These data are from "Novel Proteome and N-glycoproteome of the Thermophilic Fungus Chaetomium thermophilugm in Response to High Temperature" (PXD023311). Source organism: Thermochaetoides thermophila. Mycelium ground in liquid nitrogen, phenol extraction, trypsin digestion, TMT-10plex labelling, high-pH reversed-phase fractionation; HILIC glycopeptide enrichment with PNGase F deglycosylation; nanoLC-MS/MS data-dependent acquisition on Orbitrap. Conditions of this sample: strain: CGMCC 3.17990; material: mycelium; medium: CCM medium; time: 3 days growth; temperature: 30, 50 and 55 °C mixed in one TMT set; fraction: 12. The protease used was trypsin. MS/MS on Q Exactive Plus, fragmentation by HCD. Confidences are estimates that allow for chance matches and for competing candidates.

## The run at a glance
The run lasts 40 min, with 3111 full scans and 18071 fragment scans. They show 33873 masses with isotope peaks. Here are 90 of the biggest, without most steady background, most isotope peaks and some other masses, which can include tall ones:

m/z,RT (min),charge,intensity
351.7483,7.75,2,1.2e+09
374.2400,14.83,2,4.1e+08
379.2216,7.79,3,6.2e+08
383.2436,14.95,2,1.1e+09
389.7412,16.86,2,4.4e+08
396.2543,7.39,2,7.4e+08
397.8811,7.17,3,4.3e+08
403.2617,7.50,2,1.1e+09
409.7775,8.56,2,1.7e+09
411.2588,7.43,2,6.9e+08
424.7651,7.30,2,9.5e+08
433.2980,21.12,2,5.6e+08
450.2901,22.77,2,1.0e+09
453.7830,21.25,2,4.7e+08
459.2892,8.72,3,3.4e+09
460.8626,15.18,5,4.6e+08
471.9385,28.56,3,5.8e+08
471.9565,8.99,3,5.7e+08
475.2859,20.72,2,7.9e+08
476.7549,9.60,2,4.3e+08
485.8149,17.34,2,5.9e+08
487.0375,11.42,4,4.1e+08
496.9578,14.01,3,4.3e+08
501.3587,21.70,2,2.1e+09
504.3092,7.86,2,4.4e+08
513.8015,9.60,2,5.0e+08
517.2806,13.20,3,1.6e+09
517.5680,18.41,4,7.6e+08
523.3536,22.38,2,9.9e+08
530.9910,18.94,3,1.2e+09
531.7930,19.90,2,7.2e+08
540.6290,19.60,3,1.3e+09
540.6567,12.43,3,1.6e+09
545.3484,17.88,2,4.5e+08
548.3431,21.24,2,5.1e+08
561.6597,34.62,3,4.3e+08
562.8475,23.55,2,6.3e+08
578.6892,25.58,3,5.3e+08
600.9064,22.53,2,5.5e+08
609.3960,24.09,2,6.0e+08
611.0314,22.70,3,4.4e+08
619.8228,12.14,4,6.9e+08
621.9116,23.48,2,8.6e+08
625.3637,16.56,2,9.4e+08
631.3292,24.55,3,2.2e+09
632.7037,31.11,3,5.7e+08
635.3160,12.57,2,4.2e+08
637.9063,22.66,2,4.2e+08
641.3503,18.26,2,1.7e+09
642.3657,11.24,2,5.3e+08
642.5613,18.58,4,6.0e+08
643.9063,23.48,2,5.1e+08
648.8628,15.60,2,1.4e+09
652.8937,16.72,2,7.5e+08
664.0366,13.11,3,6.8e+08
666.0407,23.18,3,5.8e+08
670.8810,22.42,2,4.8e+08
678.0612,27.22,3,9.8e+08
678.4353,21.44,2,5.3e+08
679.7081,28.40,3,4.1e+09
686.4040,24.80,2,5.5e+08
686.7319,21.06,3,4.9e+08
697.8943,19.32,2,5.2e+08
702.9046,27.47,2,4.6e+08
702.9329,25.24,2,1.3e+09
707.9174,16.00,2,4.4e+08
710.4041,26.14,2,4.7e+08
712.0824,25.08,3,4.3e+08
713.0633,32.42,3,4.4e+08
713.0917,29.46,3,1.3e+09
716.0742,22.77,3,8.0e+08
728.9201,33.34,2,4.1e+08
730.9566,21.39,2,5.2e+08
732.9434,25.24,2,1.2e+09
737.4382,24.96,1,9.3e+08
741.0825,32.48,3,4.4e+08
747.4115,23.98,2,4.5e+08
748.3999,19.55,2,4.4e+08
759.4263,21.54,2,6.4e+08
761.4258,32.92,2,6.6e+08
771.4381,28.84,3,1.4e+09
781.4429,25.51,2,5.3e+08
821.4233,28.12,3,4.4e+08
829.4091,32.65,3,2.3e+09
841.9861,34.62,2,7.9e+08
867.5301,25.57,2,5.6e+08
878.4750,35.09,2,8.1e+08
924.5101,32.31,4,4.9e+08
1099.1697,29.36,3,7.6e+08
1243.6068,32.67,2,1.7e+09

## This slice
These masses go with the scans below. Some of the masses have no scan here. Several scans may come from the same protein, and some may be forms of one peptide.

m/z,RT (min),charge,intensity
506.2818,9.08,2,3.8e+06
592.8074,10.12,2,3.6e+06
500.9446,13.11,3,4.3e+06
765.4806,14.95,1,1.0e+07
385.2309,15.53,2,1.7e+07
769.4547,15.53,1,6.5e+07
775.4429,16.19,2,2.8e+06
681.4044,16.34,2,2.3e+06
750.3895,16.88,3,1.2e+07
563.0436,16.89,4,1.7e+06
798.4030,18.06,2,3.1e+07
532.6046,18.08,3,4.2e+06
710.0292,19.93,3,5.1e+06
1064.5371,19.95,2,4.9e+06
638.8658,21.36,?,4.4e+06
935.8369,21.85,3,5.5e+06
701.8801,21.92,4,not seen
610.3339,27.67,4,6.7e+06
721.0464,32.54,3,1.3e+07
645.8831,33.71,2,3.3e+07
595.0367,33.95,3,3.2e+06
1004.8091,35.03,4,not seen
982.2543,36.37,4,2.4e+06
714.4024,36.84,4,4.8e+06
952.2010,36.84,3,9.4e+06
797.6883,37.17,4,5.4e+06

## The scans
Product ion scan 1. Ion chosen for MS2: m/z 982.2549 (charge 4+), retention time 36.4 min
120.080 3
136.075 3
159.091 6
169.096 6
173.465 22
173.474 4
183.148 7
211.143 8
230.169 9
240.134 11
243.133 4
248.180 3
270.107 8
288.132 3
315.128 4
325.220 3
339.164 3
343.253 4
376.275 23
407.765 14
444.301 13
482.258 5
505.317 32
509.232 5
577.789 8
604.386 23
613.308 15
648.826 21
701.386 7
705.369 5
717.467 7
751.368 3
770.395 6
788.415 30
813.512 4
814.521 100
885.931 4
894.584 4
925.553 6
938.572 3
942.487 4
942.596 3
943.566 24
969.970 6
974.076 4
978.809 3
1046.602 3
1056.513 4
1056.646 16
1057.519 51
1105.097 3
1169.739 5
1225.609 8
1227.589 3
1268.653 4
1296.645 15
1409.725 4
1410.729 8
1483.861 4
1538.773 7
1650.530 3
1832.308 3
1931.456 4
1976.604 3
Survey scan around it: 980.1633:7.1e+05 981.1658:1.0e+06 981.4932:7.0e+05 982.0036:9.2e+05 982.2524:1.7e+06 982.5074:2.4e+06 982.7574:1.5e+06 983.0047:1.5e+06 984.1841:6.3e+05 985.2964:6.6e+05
Labelled peaks:
ion	m/z
y1 +K(tmt)	376.275
y2 +E	505.317
y3 +V	604.386
y4 +L	717.467
y5 +P	814.521
y5^2	407.765
y6 +E	943.566
y7 +L	1056.646
y8 +L	1169.739
y11 +ADQ	1483.861
b1 +(tmt)-L	343.253
b2 +T	444.301
b4 +PC(cam)	701.386
b5 +S	788.415
b7 +PG	942.487
b8 +D	1057.519
b10 +PA	1225.609
b11 +A	1296.645
b12 +I	1409.725
b13 +E	1538.773
y6-H2O	925.553
a11	1268.653
int. PA	169.096
int. PL-CO	183.148
int. PL	211.143
int. PAA	240.134
int. IE	243.133
int. PGD	270.107
int. TW	288.132
int. ADQ	315.128
int. PAAIE	482.258
int. PGDPAA	509.232
immonium W	159.091
intact tag	230.169
b12 13C	1410.729
Top hit: (tmt)-LTPC(cam)SPGDPAAIEMTWEQVEADQLLEPLVEK(tmt) at M+1
Probability correct: 0.98

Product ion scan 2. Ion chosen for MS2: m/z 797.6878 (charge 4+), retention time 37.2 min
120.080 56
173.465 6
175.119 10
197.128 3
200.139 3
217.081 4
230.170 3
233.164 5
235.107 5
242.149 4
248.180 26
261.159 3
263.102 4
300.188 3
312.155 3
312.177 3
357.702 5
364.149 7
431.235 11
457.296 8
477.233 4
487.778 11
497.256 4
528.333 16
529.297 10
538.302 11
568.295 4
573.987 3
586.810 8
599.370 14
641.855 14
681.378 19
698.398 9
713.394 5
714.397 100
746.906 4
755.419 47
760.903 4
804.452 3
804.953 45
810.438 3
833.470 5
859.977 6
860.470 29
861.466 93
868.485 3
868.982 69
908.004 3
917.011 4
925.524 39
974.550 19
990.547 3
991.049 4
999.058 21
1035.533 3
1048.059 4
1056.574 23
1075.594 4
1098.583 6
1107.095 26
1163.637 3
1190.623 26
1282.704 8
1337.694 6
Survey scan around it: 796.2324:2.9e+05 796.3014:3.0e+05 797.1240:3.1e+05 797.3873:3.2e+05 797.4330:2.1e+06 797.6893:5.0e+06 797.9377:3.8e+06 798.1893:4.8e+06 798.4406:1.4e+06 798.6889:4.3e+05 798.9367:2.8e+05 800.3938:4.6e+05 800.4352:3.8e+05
Labelled peaks: none made
Top hit: none found

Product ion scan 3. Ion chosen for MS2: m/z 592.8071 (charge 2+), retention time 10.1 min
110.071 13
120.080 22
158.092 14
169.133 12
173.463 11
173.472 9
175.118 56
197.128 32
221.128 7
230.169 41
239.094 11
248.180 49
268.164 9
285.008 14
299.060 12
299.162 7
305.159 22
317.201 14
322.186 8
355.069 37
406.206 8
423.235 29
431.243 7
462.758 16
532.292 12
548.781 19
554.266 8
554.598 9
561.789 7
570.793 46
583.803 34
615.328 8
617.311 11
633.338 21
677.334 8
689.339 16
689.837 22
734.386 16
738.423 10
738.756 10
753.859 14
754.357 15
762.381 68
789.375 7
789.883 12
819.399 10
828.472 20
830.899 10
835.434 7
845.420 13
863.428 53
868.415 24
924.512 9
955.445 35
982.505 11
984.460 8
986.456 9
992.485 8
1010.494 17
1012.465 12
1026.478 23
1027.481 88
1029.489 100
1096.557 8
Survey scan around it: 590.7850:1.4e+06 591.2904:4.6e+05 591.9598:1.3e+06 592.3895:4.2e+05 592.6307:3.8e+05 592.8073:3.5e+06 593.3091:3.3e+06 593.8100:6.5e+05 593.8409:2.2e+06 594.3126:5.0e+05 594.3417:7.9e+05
Labelled peaks:
ion	m/z
y1 +R	175.118
y2 +F	322.186
y3 +T	423.235
y8	868.415
b1 +(tmt)-S	317.201
b3 +GG	431.243
b4 +T	532.292
b5 +T	633.338
b6 +E	762.381
b7 +T	863.428
b8 +F	1010.494
y1-NH3	158.092
y2-NH3	305.159
b5-H2O	615.328
b7-H2O	845.420
b8-H2O	992.485
a6	734.386
a7	835.434
a8	982.505
prec-H2O^2	583.803
immonium F	120.080
intact tag	230.169
Top hit: (tmt)-SGGTTETFR
Probability correct: 0.99

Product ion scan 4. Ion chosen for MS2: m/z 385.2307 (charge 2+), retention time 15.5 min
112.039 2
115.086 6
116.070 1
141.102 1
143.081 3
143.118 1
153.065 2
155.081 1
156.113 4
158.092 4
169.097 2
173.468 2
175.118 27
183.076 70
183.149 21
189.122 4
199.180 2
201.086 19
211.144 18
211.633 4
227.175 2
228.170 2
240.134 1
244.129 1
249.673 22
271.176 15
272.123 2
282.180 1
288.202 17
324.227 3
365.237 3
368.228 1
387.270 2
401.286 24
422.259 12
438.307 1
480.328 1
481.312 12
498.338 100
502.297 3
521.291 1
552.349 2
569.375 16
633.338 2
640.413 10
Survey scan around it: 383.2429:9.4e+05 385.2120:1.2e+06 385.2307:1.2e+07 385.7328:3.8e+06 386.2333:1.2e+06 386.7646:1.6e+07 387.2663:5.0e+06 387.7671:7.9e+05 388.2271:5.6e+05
Labelled peaks:
ion	m/z
y1 +R	175.118
y2 +I	288.202
y3 +I	401.286
y4 +P	498.338
y4^2	249.673
y5 +A	569.375
y6 +A	640.413
b2 +(ac)-SA	201.086
b3 +A	272.123
y1-NH3	158.092
y2-NH3	271.176
y4-H2O	480.328
y4-NH3	481.312
y5-NH3	552.349
b2-H2O	183.076
a3	244.129
int. AA-CO	115.086
int. AP-CO	141.102
int. AA	143.081
int. AP	169.097
int. PI-CO	183.149
int. II-CO	199.180
int. PI	211.144
int. II	227.175
int. AAP	240.134
int. API	282.180
int. PII	324.227
Top hit: (ac)-SAAPIIR
Probability correct: 0.99

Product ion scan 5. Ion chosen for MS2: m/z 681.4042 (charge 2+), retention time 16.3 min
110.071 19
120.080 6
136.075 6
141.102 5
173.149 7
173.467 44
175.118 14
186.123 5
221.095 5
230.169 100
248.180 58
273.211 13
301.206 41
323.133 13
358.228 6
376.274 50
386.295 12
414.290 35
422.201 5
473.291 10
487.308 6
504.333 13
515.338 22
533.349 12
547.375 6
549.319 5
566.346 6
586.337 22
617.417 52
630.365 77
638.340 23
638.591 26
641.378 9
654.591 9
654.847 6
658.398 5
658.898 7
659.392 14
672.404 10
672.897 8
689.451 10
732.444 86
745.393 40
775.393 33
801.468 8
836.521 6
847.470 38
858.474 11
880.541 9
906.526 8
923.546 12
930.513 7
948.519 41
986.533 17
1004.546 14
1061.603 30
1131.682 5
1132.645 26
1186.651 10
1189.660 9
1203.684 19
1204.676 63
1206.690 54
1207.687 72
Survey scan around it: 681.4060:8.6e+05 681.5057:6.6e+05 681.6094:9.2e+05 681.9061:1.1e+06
Labelled peaks:
ion	m/z
y1 +K(tmt)	376.274
y2 +Q	504.333
y3 +L	617.417
y4 +D	732.444
y5 +N(deam)	847.470
y6 +T	948.519
y7 +I	1061.603
b1 +(tmt)-A	301.206
b2 +I	414.290
b3 +T	515.338
b4 +N(deam)	630.365
b5 +D	745.393
b6 +L	858.474
b7 +Q	986.533
y2-NH3	487.308
y6-H2O	930.513
a1	273.211
a2	386.295
prec-H2O^2	672.404
prec-NH3^2	672.897
intact tag	230.169
Top hit: (tmt)-AITN(deam)DLQK(tmt)
Probability correct: 0.99

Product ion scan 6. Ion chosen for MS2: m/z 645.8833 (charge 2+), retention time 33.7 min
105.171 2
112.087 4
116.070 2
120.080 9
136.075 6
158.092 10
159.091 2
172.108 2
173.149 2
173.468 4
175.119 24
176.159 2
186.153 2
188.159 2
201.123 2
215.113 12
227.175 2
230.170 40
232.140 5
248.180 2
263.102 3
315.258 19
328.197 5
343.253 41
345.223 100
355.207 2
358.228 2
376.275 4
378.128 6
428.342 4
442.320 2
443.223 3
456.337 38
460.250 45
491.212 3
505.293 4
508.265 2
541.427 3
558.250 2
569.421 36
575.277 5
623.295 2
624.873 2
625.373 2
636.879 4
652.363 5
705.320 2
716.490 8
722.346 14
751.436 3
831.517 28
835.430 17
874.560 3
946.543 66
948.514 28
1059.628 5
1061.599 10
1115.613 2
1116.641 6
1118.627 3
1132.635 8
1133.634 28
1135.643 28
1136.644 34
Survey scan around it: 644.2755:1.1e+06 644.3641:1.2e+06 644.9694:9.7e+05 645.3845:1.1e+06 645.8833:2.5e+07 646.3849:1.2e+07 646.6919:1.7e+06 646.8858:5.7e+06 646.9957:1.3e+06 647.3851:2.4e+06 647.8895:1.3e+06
Labelled peaks:
ion	m/z
y1 +R	175.119
y2 +G	232.140
y3 +L	345.223
y4 +D	460.250
y5 +D	575.277
y6 +F	722.346
y7 +I	835.430
y8 +L	948.514
b1 +(tmt)-L	343.253
b2 +L	456.337
b3 +I	569.421
b4 +F	716.490
b5 +D	831.517
b6 +D	946.543
b7 +L	1059.628
b8 +G	1116.641
y1-NH3	158.092
y2-NH3	215.113
y3-NH3	328.197
y4-NH3	443.223
y5-NH3	558.250
y6-NH3	705.320
a1	315.258
a2	428.342
a3	541.427
prec-H2O^2	636.879
int. LI	227.175
int. FD	263.102
int. FDD	378.128
int. IFDD	491.212
immonium R-NH3	112.087
immonium F	120.080
intact tag	230.170
Top hit: (tmt)-LLIFDDLGR
Probability correct: 0.99

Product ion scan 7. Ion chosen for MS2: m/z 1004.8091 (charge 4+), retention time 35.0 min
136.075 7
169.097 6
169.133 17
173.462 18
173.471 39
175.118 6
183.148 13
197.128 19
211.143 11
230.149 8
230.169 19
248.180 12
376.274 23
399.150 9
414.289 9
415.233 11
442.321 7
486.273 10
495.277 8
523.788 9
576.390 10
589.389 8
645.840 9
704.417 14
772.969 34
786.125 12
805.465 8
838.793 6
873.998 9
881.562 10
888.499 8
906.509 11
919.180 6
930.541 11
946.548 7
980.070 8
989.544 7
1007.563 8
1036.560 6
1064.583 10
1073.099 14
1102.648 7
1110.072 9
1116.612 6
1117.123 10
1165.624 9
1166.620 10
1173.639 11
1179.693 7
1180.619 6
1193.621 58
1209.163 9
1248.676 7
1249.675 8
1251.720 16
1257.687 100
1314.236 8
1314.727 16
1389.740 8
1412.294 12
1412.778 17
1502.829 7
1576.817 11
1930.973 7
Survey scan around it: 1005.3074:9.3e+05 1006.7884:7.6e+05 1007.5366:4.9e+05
Labelled peaks:
ion	m/z
y1 +K(tmt)	376.274
y3 +LS	576.390
y11^2	772.969
y13^2 +SD	873.998
y14^2 +I	930.541
y15^2 +V	980.070
y17^2 +GE	1073.099
y18^2 +S	1116.612
y19^2 +N	1173.639
y20^2 +A	1209.163
y21^2 +P	1257.687
y21^3	838.793
y22^2 +L	1314.236
y24^2 +PV	1412.294
b2 +(tmt)-VL	442.321
b3 +F	589.389
b4 +D	704.417
b5 +T	805.465
b6 +T	906.509
b7 +T	1007.563
b8 +G	1064.583
b9 +E	1193.621
b11 +PV	1389.740
b12 +L	1502.829
y21-H2O^2	1248.676
b6-H2O	888.499
b7-H2O	989.544
a9	1165.624
int. PA	169.097
int. PV-CO	169.133
int. LP-CO	183.148
int. PV	197.128
int. LP	211.143
intact tag	230.169
y18^2 13C	1117.123
a9 13C	1166.620
y22^2 13C	1314.727
Top hit: (tmt)-VLFDTTTGEPVLPANSGEVISDIRPIFNLDLSK(tmt)
Probability correct: 0.90

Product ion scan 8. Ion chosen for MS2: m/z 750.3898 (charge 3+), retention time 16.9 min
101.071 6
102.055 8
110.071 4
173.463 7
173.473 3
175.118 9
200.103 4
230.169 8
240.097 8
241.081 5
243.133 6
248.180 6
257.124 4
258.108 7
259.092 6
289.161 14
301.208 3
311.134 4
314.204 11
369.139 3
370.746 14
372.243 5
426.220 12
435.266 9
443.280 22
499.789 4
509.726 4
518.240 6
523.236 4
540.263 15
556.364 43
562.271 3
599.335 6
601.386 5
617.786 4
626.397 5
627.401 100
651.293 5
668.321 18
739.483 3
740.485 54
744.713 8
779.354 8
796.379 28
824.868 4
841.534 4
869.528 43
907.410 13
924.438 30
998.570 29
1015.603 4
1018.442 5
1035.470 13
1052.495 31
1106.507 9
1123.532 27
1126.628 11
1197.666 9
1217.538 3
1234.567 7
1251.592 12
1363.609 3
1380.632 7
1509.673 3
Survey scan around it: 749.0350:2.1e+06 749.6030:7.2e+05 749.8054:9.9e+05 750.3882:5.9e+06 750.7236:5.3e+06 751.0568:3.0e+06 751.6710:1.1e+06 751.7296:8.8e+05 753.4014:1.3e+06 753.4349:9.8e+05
Labelled peaks:
ion	m/z
y1 +R	175.118
y2 +N	289.161
y3 +H	426.220
y4 +N	540.263
y5 +Q	668.321
y6 +Q	796.379
y7 +Q	924.438
y8 +Q	1052.495
y9 +A	1123.532
y9^2	562.271
y10 +Q	1251.592
y11 +E	1380.632
y12 +E	1509.673
b1 +(tmt)-A	301.208
b2 +A	372.243
b3 +A	443.280
b4 +I	556.364
b5 +A	627.401
b6 +L	740.485
b7 +E	869.528
b8 +E	998.570
b9 +Q	1126.628
b10 +A	1197.666
y4-NH3	523.236
y5-NH3	651.293
y6-NH3	779.354
y7-NH3	907.410
y8-NH3	1035.470
y8-NH3^2	518.240
y9-NH3	1106.507
y10-NH3	1234.567
y10-NH3^2	617.786
y11-NH3	1363.609
a7	841.534
prec-NH3^3	744.713
int. QA	200.103
int. EQ-H2O	240.097
int. EE-H2O	241.081
int. LE	243.133
int. QQ	257.124
int. EQ	258.108
int. EE	259.092
immonium Q	101.071
immonium E	102.055
immonium H	110.071
intact tag	230.169
Top hit: (tmt)-AAAIALEEQAQQQQNHNR
Probability correct: 0.99

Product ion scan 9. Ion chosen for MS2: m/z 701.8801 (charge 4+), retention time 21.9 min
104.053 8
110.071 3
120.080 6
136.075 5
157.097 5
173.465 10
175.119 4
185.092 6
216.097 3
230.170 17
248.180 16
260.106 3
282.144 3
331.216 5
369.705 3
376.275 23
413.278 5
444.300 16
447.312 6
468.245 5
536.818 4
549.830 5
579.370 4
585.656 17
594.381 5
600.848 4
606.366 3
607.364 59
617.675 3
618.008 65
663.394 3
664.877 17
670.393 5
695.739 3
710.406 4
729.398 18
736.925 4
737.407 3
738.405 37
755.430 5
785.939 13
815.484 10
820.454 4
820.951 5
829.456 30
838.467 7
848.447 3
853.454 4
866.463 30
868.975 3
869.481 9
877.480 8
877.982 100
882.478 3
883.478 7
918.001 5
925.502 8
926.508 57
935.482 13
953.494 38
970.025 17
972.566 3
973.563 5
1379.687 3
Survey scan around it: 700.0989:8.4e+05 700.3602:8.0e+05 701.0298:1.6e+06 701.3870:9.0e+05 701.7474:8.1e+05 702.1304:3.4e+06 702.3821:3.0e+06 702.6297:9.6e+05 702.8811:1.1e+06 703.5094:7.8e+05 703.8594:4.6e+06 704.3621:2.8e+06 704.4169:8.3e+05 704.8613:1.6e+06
Labelled peaks:
ion	m/z
y1 +K(tmt)	376.275
y5	815.484
y7^2 +TR	536.818
y8^2 +Q	600.848
y9^2 +Q	664.877
y10^2 +E	729.398
y11^2 +L	785.939
y12^2 +S	829.456
y13^2 +P	877.982
y13^3	585.656
y14^2 +P	926.508
y14^3	618.008
y15^2 +S	970.025
b1 +(tmt)-T	331.216
b2 +L	444.300
b3 +Y	607.364
b4 +M	738.405
b5 +Q	866.463
b6 +S	953.494
y12-H2O^2	820.454
y13-H2O^2	868.975
y14-NH3^2	918.001
b5-H2O	848.447
b6-H2O	935.482
a3	579.370
a4	710.406
a5	838.467
a6	925.502
int. SP-CO	157.097
int. SP	185.092
int. QS	216.097
int. MQ	260.106
int. SPP	282.144
immonium M	104.053
immonium Y	136.075
intact tag	230.170
y12-H2O^2 13C	820.951
Top hit: (tmt)-TLYMQSPPSLEQQTRPNLDK(tmt)
Probability correct: 0.99

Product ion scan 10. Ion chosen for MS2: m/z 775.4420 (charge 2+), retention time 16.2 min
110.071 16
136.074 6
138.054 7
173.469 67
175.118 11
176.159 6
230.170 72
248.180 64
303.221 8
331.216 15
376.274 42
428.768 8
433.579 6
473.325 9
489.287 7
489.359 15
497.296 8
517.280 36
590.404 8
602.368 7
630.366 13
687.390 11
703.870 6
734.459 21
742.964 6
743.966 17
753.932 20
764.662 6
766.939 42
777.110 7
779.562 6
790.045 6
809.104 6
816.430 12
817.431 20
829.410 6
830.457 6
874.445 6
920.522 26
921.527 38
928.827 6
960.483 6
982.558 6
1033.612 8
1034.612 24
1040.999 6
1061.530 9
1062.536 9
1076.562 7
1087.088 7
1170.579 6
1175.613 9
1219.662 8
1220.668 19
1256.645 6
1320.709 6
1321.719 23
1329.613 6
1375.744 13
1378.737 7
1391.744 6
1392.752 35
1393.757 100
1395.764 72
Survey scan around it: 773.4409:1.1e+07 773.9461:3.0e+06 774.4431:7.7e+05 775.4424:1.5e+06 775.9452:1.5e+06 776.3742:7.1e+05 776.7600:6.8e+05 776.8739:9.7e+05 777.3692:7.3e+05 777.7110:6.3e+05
Labelled peaks:
ion	m/z
y1 +K(tmt)	376.274
y2 +L	489.359
y3 +T	590.404
y5 +GS	734.459
y7 +GE	920.522
y8 +I	1033.612
y10 +GE	1219.662
b1 +(tmt)-T	331.216
b3 +GE	517.280
b4 +I	630.366
b5 +G	687.390
b6 +E	816.430
b8 +GS	960.483
b9 +T	1061.530
a1	303.221
a3	489.287
a4	602.368
prec-NH3^2	766.939
intact tag	230.170
b9 13C	1062.536
Top hit: (tmt)-TGEIGEGSTLK(tmt)
Probability correct: 0.99

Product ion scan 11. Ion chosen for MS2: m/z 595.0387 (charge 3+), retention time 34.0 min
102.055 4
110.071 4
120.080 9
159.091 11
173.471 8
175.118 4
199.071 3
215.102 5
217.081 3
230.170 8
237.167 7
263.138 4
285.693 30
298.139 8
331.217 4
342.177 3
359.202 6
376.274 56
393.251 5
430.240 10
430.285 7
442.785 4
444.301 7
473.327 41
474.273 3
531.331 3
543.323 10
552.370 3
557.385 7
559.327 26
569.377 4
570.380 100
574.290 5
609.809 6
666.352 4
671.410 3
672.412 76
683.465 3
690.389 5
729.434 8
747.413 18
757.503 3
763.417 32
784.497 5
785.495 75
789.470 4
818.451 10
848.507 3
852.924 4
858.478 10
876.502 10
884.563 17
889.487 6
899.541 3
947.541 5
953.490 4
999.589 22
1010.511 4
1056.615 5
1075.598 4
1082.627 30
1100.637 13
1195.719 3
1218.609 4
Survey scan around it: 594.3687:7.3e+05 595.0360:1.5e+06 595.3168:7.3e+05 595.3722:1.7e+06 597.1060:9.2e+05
Labelled peaks:
ion	m/z
y1 +K(tmt)	376.274
y2 +P	473.327
y2^2	237.167
y3 +P	570.380
y3^2	285.693
y4 +L	683.465
y6 +DT	899.541
b1 +(tmt)-T	331.217
b2 +L	444.301
b3 +L	557.385
b4 +D	672.412
b5 +I	785.495
b6 +V	884.563
b7 +D	999.589
b8 +T	1100.637
y3-H2O	552.370
b8-H2O	1082.627
b9-H2O	1195.719
a5	757.503
int. DT-H2O	199.071
int. VD	215.102
int. DT	217.081
intact tag	230.170
Top hit: (tmt)-TLLDIVDTLPPK(tmt)
Probability correct: 0.99

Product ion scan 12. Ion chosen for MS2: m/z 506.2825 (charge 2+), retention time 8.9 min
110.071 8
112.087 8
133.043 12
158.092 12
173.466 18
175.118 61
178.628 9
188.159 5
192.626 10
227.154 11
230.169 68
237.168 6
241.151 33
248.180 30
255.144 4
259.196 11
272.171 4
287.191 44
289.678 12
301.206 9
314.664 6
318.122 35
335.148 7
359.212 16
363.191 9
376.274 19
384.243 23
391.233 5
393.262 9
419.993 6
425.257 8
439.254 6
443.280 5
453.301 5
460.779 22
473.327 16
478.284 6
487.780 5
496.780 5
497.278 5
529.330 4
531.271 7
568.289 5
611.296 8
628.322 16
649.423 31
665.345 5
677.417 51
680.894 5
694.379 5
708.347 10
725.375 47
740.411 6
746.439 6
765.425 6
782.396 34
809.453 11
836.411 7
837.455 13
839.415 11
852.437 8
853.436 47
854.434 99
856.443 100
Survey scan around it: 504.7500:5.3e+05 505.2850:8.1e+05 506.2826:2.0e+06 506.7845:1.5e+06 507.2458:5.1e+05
Labelled peaks:
ion	m/z
y1 +R	175.118
y2 +C(cam)	335.148
y4 +PV	531.271
y5 +P	628.322
y5^2	314.664
y6 +P	725.375
y6^2	363.191
b1 +(tmt)-G	287.191
b2 +P	384.243
b5 +PPV	677.417
y1-NH3	158.092
y2-NH3	318.122
y5-NH3	611.296
y6-NH3	708.347
a1	259.196
a3	453.301
a5	649.423
prec-H2O^2	497.278
int. PPPV	391.233
immonium R-NH3	112.087
immonium C(cam)	133.043
intact tag	230.169
Top hit: (tmt)-GPPPVC(cam)R
Probability correct: 0.95

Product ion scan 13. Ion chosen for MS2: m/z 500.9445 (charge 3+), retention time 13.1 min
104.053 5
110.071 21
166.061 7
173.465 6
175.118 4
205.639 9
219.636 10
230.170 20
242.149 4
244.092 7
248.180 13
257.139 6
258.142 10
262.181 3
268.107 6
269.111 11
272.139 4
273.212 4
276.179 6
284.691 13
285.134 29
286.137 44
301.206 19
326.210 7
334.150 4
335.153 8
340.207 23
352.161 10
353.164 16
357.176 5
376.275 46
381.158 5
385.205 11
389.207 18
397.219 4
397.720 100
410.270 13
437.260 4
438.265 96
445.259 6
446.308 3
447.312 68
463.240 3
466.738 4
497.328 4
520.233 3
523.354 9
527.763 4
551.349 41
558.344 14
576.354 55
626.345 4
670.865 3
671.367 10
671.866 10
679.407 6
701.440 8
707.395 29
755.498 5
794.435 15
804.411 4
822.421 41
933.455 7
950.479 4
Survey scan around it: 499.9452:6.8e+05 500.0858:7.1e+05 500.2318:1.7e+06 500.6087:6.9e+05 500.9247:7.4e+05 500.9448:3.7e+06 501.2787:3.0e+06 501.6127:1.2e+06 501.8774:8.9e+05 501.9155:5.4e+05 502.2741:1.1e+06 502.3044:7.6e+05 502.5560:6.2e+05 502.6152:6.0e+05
Labelled peaks:
ion	m/z
y1 +K(tmt)	376.275
y2 +A	447.312
y3 +E	576.354
y4 +M	707.395
y5 +D	822.421
y6 +Q	950.479
b1 +(tmt)-A	301.206
b2 +H	438.265
b2^2	219.636
b3 +L	551.349
b3^2	276.179
b4 +Q	679.407
b4^2	340.207
b5 +D	794.435
b5^2	397.720
b6^2 +M	463.240
b7^2 +E	527.763
y3-H2O	558.344
y5-H2O	804.411
y6-NH3	933.455
y6-H2O^2	466.738
b5-NH3^2	389.207
a1	273.212
a2	410.270
a3	523.354
int. LQ	242.149
int. QD	244.092
int. LQD	357.176
immonium M	104.053
immonium H	110.071
intact tag	230.170
Top hit: (tmt)-AHLQDMEAK(tmt)
Probability correct: 0.99

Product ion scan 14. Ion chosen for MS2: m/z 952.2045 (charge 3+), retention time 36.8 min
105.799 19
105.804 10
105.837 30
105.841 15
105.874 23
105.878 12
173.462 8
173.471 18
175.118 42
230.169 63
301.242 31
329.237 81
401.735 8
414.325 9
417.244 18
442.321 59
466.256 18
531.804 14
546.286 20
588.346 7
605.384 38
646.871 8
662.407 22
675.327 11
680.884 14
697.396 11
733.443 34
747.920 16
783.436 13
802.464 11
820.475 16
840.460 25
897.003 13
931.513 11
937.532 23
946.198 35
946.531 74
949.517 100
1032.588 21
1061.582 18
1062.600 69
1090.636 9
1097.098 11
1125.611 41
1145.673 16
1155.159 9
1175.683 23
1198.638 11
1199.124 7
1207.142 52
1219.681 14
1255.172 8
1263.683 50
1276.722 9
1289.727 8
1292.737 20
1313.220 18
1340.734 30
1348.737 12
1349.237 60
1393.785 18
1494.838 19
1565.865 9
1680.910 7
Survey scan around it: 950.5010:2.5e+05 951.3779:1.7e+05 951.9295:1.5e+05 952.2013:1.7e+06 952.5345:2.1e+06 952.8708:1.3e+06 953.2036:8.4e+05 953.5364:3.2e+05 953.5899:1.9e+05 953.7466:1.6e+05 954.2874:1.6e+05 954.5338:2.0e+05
Labelled peaks:
ion	m/z
y1 +R	175.118
y3 +LE	417.244
y4 +E	546.286
y5 +E	675.327
y6 +K(tmt)	1032.588
y7 +I	1145.673
y8 +F	1292.737
y8^2	646.871
y9 +T	1393.785
y9^2	697.396
y10 +T	1494.838
y10^2	747.920
y11 +A	1565.865
y11^2	783.436
y12^2 +N	840.460
y13^2 +I	897.003
y16^2 +SEL	1061.582
y17^2 +A	1097.098
y18^2 +G	1125.611
y19^2 +Y	1207.142
y20^2 +I	1263.683
b1 +(tmt)-V	329.237
b2 +I	442.321
b3 +Y	605.384
b4 +G	662.407
b5 +A	733.443
b6 +S	820.475
b7 +E	949.517
b8 +L	1062.600
b9 +I	1175.683
b10 +N	1289.727
b16^2	1090.636
b17^2 +E	1155.159
b18^2 +E	1219.681
b20^2 +LE	1340.734
y19-NH3^2	1198.638
y20-NH3^2	1255.172
b6-H2O	802.464
b7-H2O	931.513
a1	301.242
a2	414.325
prec-H2O^3	946.198
prec-NH3^3	946.531
intact tag	230.169
Top hit: (tmt)-VIYGASELINATTFIK(tmt)EELER
Probability correct: 0.99

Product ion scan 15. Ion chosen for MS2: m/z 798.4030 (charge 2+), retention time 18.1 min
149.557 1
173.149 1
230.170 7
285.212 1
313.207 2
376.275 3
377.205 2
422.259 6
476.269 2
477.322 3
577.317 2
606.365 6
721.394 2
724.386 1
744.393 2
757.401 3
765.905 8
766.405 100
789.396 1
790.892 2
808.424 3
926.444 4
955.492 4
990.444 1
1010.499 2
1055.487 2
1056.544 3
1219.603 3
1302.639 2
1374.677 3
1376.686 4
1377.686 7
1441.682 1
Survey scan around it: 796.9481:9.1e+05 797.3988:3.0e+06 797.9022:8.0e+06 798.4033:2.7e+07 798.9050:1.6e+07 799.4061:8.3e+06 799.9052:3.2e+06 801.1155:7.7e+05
Labelled peaks:
ion	m/z
y1 +K(tmt)	376.275
y2 +T	477.322
y3 +E	606.365
y4 +D	721.394
y5 +S	808.424
y6 +F	955.492
y7 +T	1056.544
y8 +Y	1219.603
b1 +(tmt)-M(ox)	377.205
b6	990.444
b2-CH4SO	476.269
b3-CH4SO	577.317
b4-CH4SO	724.386
b6-CH4SO	926.444
b7-CH4SO	1055.487
prec-CH4SO^2	766.405
prec-H2O^2	789.396
intact tag	230.170
Top hit: (tmt)-M(ox)YTFSDETK(tmt)
Probability correct: 0.99

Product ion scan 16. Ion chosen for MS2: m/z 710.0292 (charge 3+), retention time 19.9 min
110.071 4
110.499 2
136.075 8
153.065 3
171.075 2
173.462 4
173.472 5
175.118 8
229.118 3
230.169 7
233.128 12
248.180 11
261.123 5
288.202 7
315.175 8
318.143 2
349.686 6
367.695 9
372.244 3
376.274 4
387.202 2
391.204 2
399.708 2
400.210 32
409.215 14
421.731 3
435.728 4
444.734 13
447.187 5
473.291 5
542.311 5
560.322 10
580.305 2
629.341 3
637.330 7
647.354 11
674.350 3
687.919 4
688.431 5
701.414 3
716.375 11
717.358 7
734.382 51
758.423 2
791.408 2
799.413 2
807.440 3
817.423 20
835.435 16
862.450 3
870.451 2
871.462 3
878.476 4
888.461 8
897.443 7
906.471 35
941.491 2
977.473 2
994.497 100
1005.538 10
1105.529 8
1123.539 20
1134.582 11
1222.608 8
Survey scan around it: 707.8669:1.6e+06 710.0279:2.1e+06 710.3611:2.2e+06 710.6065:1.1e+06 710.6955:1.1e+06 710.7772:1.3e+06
Labelled peaks:
ion	m/z
y1 +R	175.118
y2 +L	288.202
y4 +YE	580.305
y5 +G	637.330
y6^2 +P	367.695
y7 +Y	897.443
y8 +P	994.497
y9 +E	1123.539
y10 +V	1222.608
b2 +(tmt)-AA	372.244
b3 +T	473.291
b4 +S	560.322
b5 +S	647.354
b6 +S	734.382
b7 +T	835.435
b8 +A	906.471
b9 +V	1005.538
b10 +E	1134.582
y6-NH3	717.358
y8-NH3	977.473
y9-H2O	1105.529
b4-H2O	542.311
b5-H2O	629.341
b6-H2O	716.375
b7-H2O	817.423
b8-H2O	888.461
a7	807.440
a8	878.476
int. VE	229.118
int. PY-CO	233.128
int. PY	261.123
int. YPG	318.143
int. PGYE	447.187
immonium Y	136.075
intact tag	230.169
Top hit: (tmt)-AATSSSTAVEPYPGYELR
Probability correct: 0.99

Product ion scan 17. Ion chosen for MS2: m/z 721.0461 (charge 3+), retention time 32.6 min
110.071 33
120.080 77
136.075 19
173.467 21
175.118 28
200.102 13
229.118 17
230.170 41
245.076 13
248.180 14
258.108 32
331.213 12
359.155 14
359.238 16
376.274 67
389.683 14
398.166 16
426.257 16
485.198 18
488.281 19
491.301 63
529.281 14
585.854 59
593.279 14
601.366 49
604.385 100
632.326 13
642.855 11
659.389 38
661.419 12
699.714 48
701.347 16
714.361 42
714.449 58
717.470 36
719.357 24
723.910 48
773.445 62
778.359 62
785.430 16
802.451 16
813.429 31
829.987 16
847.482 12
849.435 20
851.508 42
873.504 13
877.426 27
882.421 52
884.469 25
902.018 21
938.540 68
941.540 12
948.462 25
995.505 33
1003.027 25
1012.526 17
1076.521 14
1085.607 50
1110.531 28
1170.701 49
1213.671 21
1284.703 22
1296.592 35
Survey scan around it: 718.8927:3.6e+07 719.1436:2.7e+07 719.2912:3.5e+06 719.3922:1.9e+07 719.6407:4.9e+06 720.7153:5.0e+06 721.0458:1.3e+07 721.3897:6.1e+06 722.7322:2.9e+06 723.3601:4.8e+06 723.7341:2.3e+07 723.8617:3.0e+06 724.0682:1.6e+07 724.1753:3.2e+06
Labelled peaks:
ion	m/z
y1 +R	175.118
y3 +AL	359.238
y4 +E	488.281
y5 +L	601.366
y6 +L	714.449
y7 +H	851.508
y7^2	426.257
y8 +S	938.540
y9 +F	1085.607
y10 +Q	1213.671
y11 +A	1284.703
y11^2	642.855
b3 +(tmt)-M(ox)TD	593.279
b5 +QG	778.359
b6 +V	877.426
b7 +A	948.462
b8 +Q	1076.521
b3-CH4SO	529.281
b5-CH4SO	714.361
b6-CH4SO	813.429
b7-CH4SO	884.469
b8-CH4SO	1012.526
a6	849.435
prec-CH4SO^3	699.714
immonium H	110.071
immonium F	120.080
intact tag	230.170
Top hit: (tmt)-M(ox)TDQGVAQFSHLLEALR
Probability correct: 0.99

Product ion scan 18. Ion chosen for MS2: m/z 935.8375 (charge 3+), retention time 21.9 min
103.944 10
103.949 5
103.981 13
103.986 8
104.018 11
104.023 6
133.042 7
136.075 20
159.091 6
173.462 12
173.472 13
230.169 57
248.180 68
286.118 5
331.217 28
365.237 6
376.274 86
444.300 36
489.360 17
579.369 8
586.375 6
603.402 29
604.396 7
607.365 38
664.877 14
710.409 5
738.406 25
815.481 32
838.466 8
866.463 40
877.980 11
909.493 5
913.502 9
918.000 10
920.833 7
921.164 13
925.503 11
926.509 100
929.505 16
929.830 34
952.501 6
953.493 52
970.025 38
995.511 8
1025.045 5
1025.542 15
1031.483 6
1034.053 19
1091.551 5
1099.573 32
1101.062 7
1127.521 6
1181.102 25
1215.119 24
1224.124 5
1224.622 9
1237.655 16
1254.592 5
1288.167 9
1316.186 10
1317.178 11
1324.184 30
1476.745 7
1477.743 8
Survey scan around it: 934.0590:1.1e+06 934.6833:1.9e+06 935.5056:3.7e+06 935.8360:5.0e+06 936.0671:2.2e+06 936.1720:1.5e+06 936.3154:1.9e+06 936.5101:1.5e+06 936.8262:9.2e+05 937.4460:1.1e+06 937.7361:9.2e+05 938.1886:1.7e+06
Labelled peaks:
ion	m/z
y1 +K(tmt)	376.274
y5	815.481
y9^2	664.877
y13^2	877.980
y14^2 +P	926.509
y15^2 +S	970.025
y16^2 +Q	1034.053
y17^2 +M	1099.573
y18^2 +Y	1181.102
y19^2 +L	1237.655
b1 +(tmt)-T	331.217
b2 +L	444.300
b3 +Y	607.365
b4 +M	738.406
b5 +Q	866.463
b6 +S	953.493
b11	1476.745
b15^2	995.511
b17^2 +PN	1101.062
b19^2 +LD	1215.119
y3-H2O	586.375
y14-NH3^2	918.000
y16-H2O^2	1025.045
y16-NH3^2	1025.542
a3	579.369
a4	710.409
a5	838.466
a6	925.503
prec-H2O^3	929.505
prec-NH3^3	929.830
immonium Y	136.075
intact tag	230.169
b11 13C	1477.743
Top hit: (tmt)-TLYMQSPPSLEQQTRPNLDK(tmt) at M+1
Probability correct: 0.99

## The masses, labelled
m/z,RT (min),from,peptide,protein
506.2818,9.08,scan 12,(tmt)-GPPPVC(cam)R,Putative rho1 guanine nucleotide exchange factor (G0S1F9)
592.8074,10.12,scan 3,(tmt)-SGGTTETFR,Putative rho1 guanine nucleotide exchange factor (G0S1F9)
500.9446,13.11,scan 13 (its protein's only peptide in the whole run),(tmt)-AHLQDMEAK(tmt),vesicle-fusing ATPase (G0S2U5) (rests on one peptide)
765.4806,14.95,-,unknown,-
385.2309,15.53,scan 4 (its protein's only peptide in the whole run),(ac)-SAAPIIR,N-acetyltransferase-like protein (G0SG30) (rests on one peptide)
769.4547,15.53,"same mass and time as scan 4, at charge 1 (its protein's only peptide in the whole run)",(ac)-SAAPIIR,N-acetyltransferase-like protein (G0SG30) (rests on one peptide)
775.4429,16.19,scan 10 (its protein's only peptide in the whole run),(tmt)-TGEIGEGSTLK(tmt),Polyamine oxidase-like protein (G0SED5) (rests on one peptide)
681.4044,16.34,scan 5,(tmt)-AITN(deam)DLQK(tmt),Uncharacterized protein (G0SE67)
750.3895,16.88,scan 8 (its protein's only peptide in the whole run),(tmt)-AAAIALEEQAQQQQNHNR,mitogen-activated protein kinase (G0S4H6) (rests on one peptide)
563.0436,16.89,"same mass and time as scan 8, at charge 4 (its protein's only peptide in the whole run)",(tmt)-AAAIALEEQAQQQQNHNR,mitogen-activated protein kinase (G0S4H6) (rests on one peptide)
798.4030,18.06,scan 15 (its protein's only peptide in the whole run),(tmt)-M(ox)YTFSDETK(tmt),ADF-H domain-containing protein (G0S3W1) (rests on one peptide)
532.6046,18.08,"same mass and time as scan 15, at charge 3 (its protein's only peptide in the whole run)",(tmt)-M(ox)YTFSDETK(tmt),ADF-H domain-containing protein (G0S3W1) (rests on one peptide)
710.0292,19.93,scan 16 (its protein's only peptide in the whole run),(tmt)-AATSSSTAVEPYPGYELR,NADH-ubiquinone oxidoreductase-like protein (G0S9I6) (rests on one peptide)
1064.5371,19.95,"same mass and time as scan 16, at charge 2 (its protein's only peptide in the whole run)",(tmt)-AATSSSTAVEPYPGYELR,NADH-ubiquinone oxidoreductase-like protein (G0S9I6) (rests on one peptide)
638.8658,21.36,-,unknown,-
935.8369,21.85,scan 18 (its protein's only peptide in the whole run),(tmt)-TLYMQSPPSLEQQTRPNLDK(tmt) at M+1,NEDD8-activating enzyme E1 catalytic subunit (G0SCF8) (rests on one peptide)
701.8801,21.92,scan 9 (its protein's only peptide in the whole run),(tmt)-TLYMQSPPSLEQQTRPNLDK(tmt),NEDD8-activating enzyme E1 catalytic subunit (G0SCF8) (rests on one peptide)
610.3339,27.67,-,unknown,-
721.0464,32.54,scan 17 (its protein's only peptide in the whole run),(tmt)-M(ox)TDQGVAQFSHLLEALR,Aspartyl-tRNA synthetase-like protein (G0SF50) (rests on one peptide)
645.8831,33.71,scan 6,(tmt)-LLIFDDLGR,Uncharacterized protein (G0SE67)
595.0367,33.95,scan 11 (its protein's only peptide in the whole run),(tmt)-TLLDIVDTLPPK(tmt),Uncharacterized protein (G0S6G4) (rests on one peptide)
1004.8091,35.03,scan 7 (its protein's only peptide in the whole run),(tmt)-VLFDTTTGEPVLPANSGEVISDIRPIFNLDLSK(tmt),Pyrroloquinoline quinone-dependent pyranose dehydrogenase beta-propeller domain-containing protein (G0SEP0) (rests on one peptide)
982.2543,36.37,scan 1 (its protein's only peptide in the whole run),(tmt)-LTPC(cam)SPGDPAAIEMTWEQVEADQLLEPLVEK(tmt) at M+1,vesicle-fusing ATPase (G0S2U5) (rests on one peptide)
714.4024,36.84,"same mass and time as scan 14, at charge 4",(tmt)-VIYGASELINATTFIK(tmt)EELER,Uncharacterized protein (G0SE67)
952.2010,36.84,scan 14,(tmt)-VIYGASELINATTFIK(tmt)EELER,Uncharacterized protein (G0SE67)
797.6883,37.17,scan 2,unknown,-

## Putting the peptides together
- Scans 1 and 13: 2 peptides of vesicle-fusing ATPase (CTHT_0018520, G0S2U5, Chaetomium thermophilum). These scans cover residues 72-80 and 373-403 of its 437 residues.
- Scans 3 and 12: 2 peptides of Putative rho1 guanine nucleotide exchange factor (CTHT_0013450, G0S1F9, Chaetomium thermophilum). These scans cover residues 1377-1383 and 1529-1537 of its 1742 residues.
- Scans 5, 6 and 14: 3 peptides of Uncharacterized protein (CTHT_0062650, G0SE67, Chaetomium thermophilum). These scans cover residues 56-64, 112-119 and 690-710 of its 716 residues.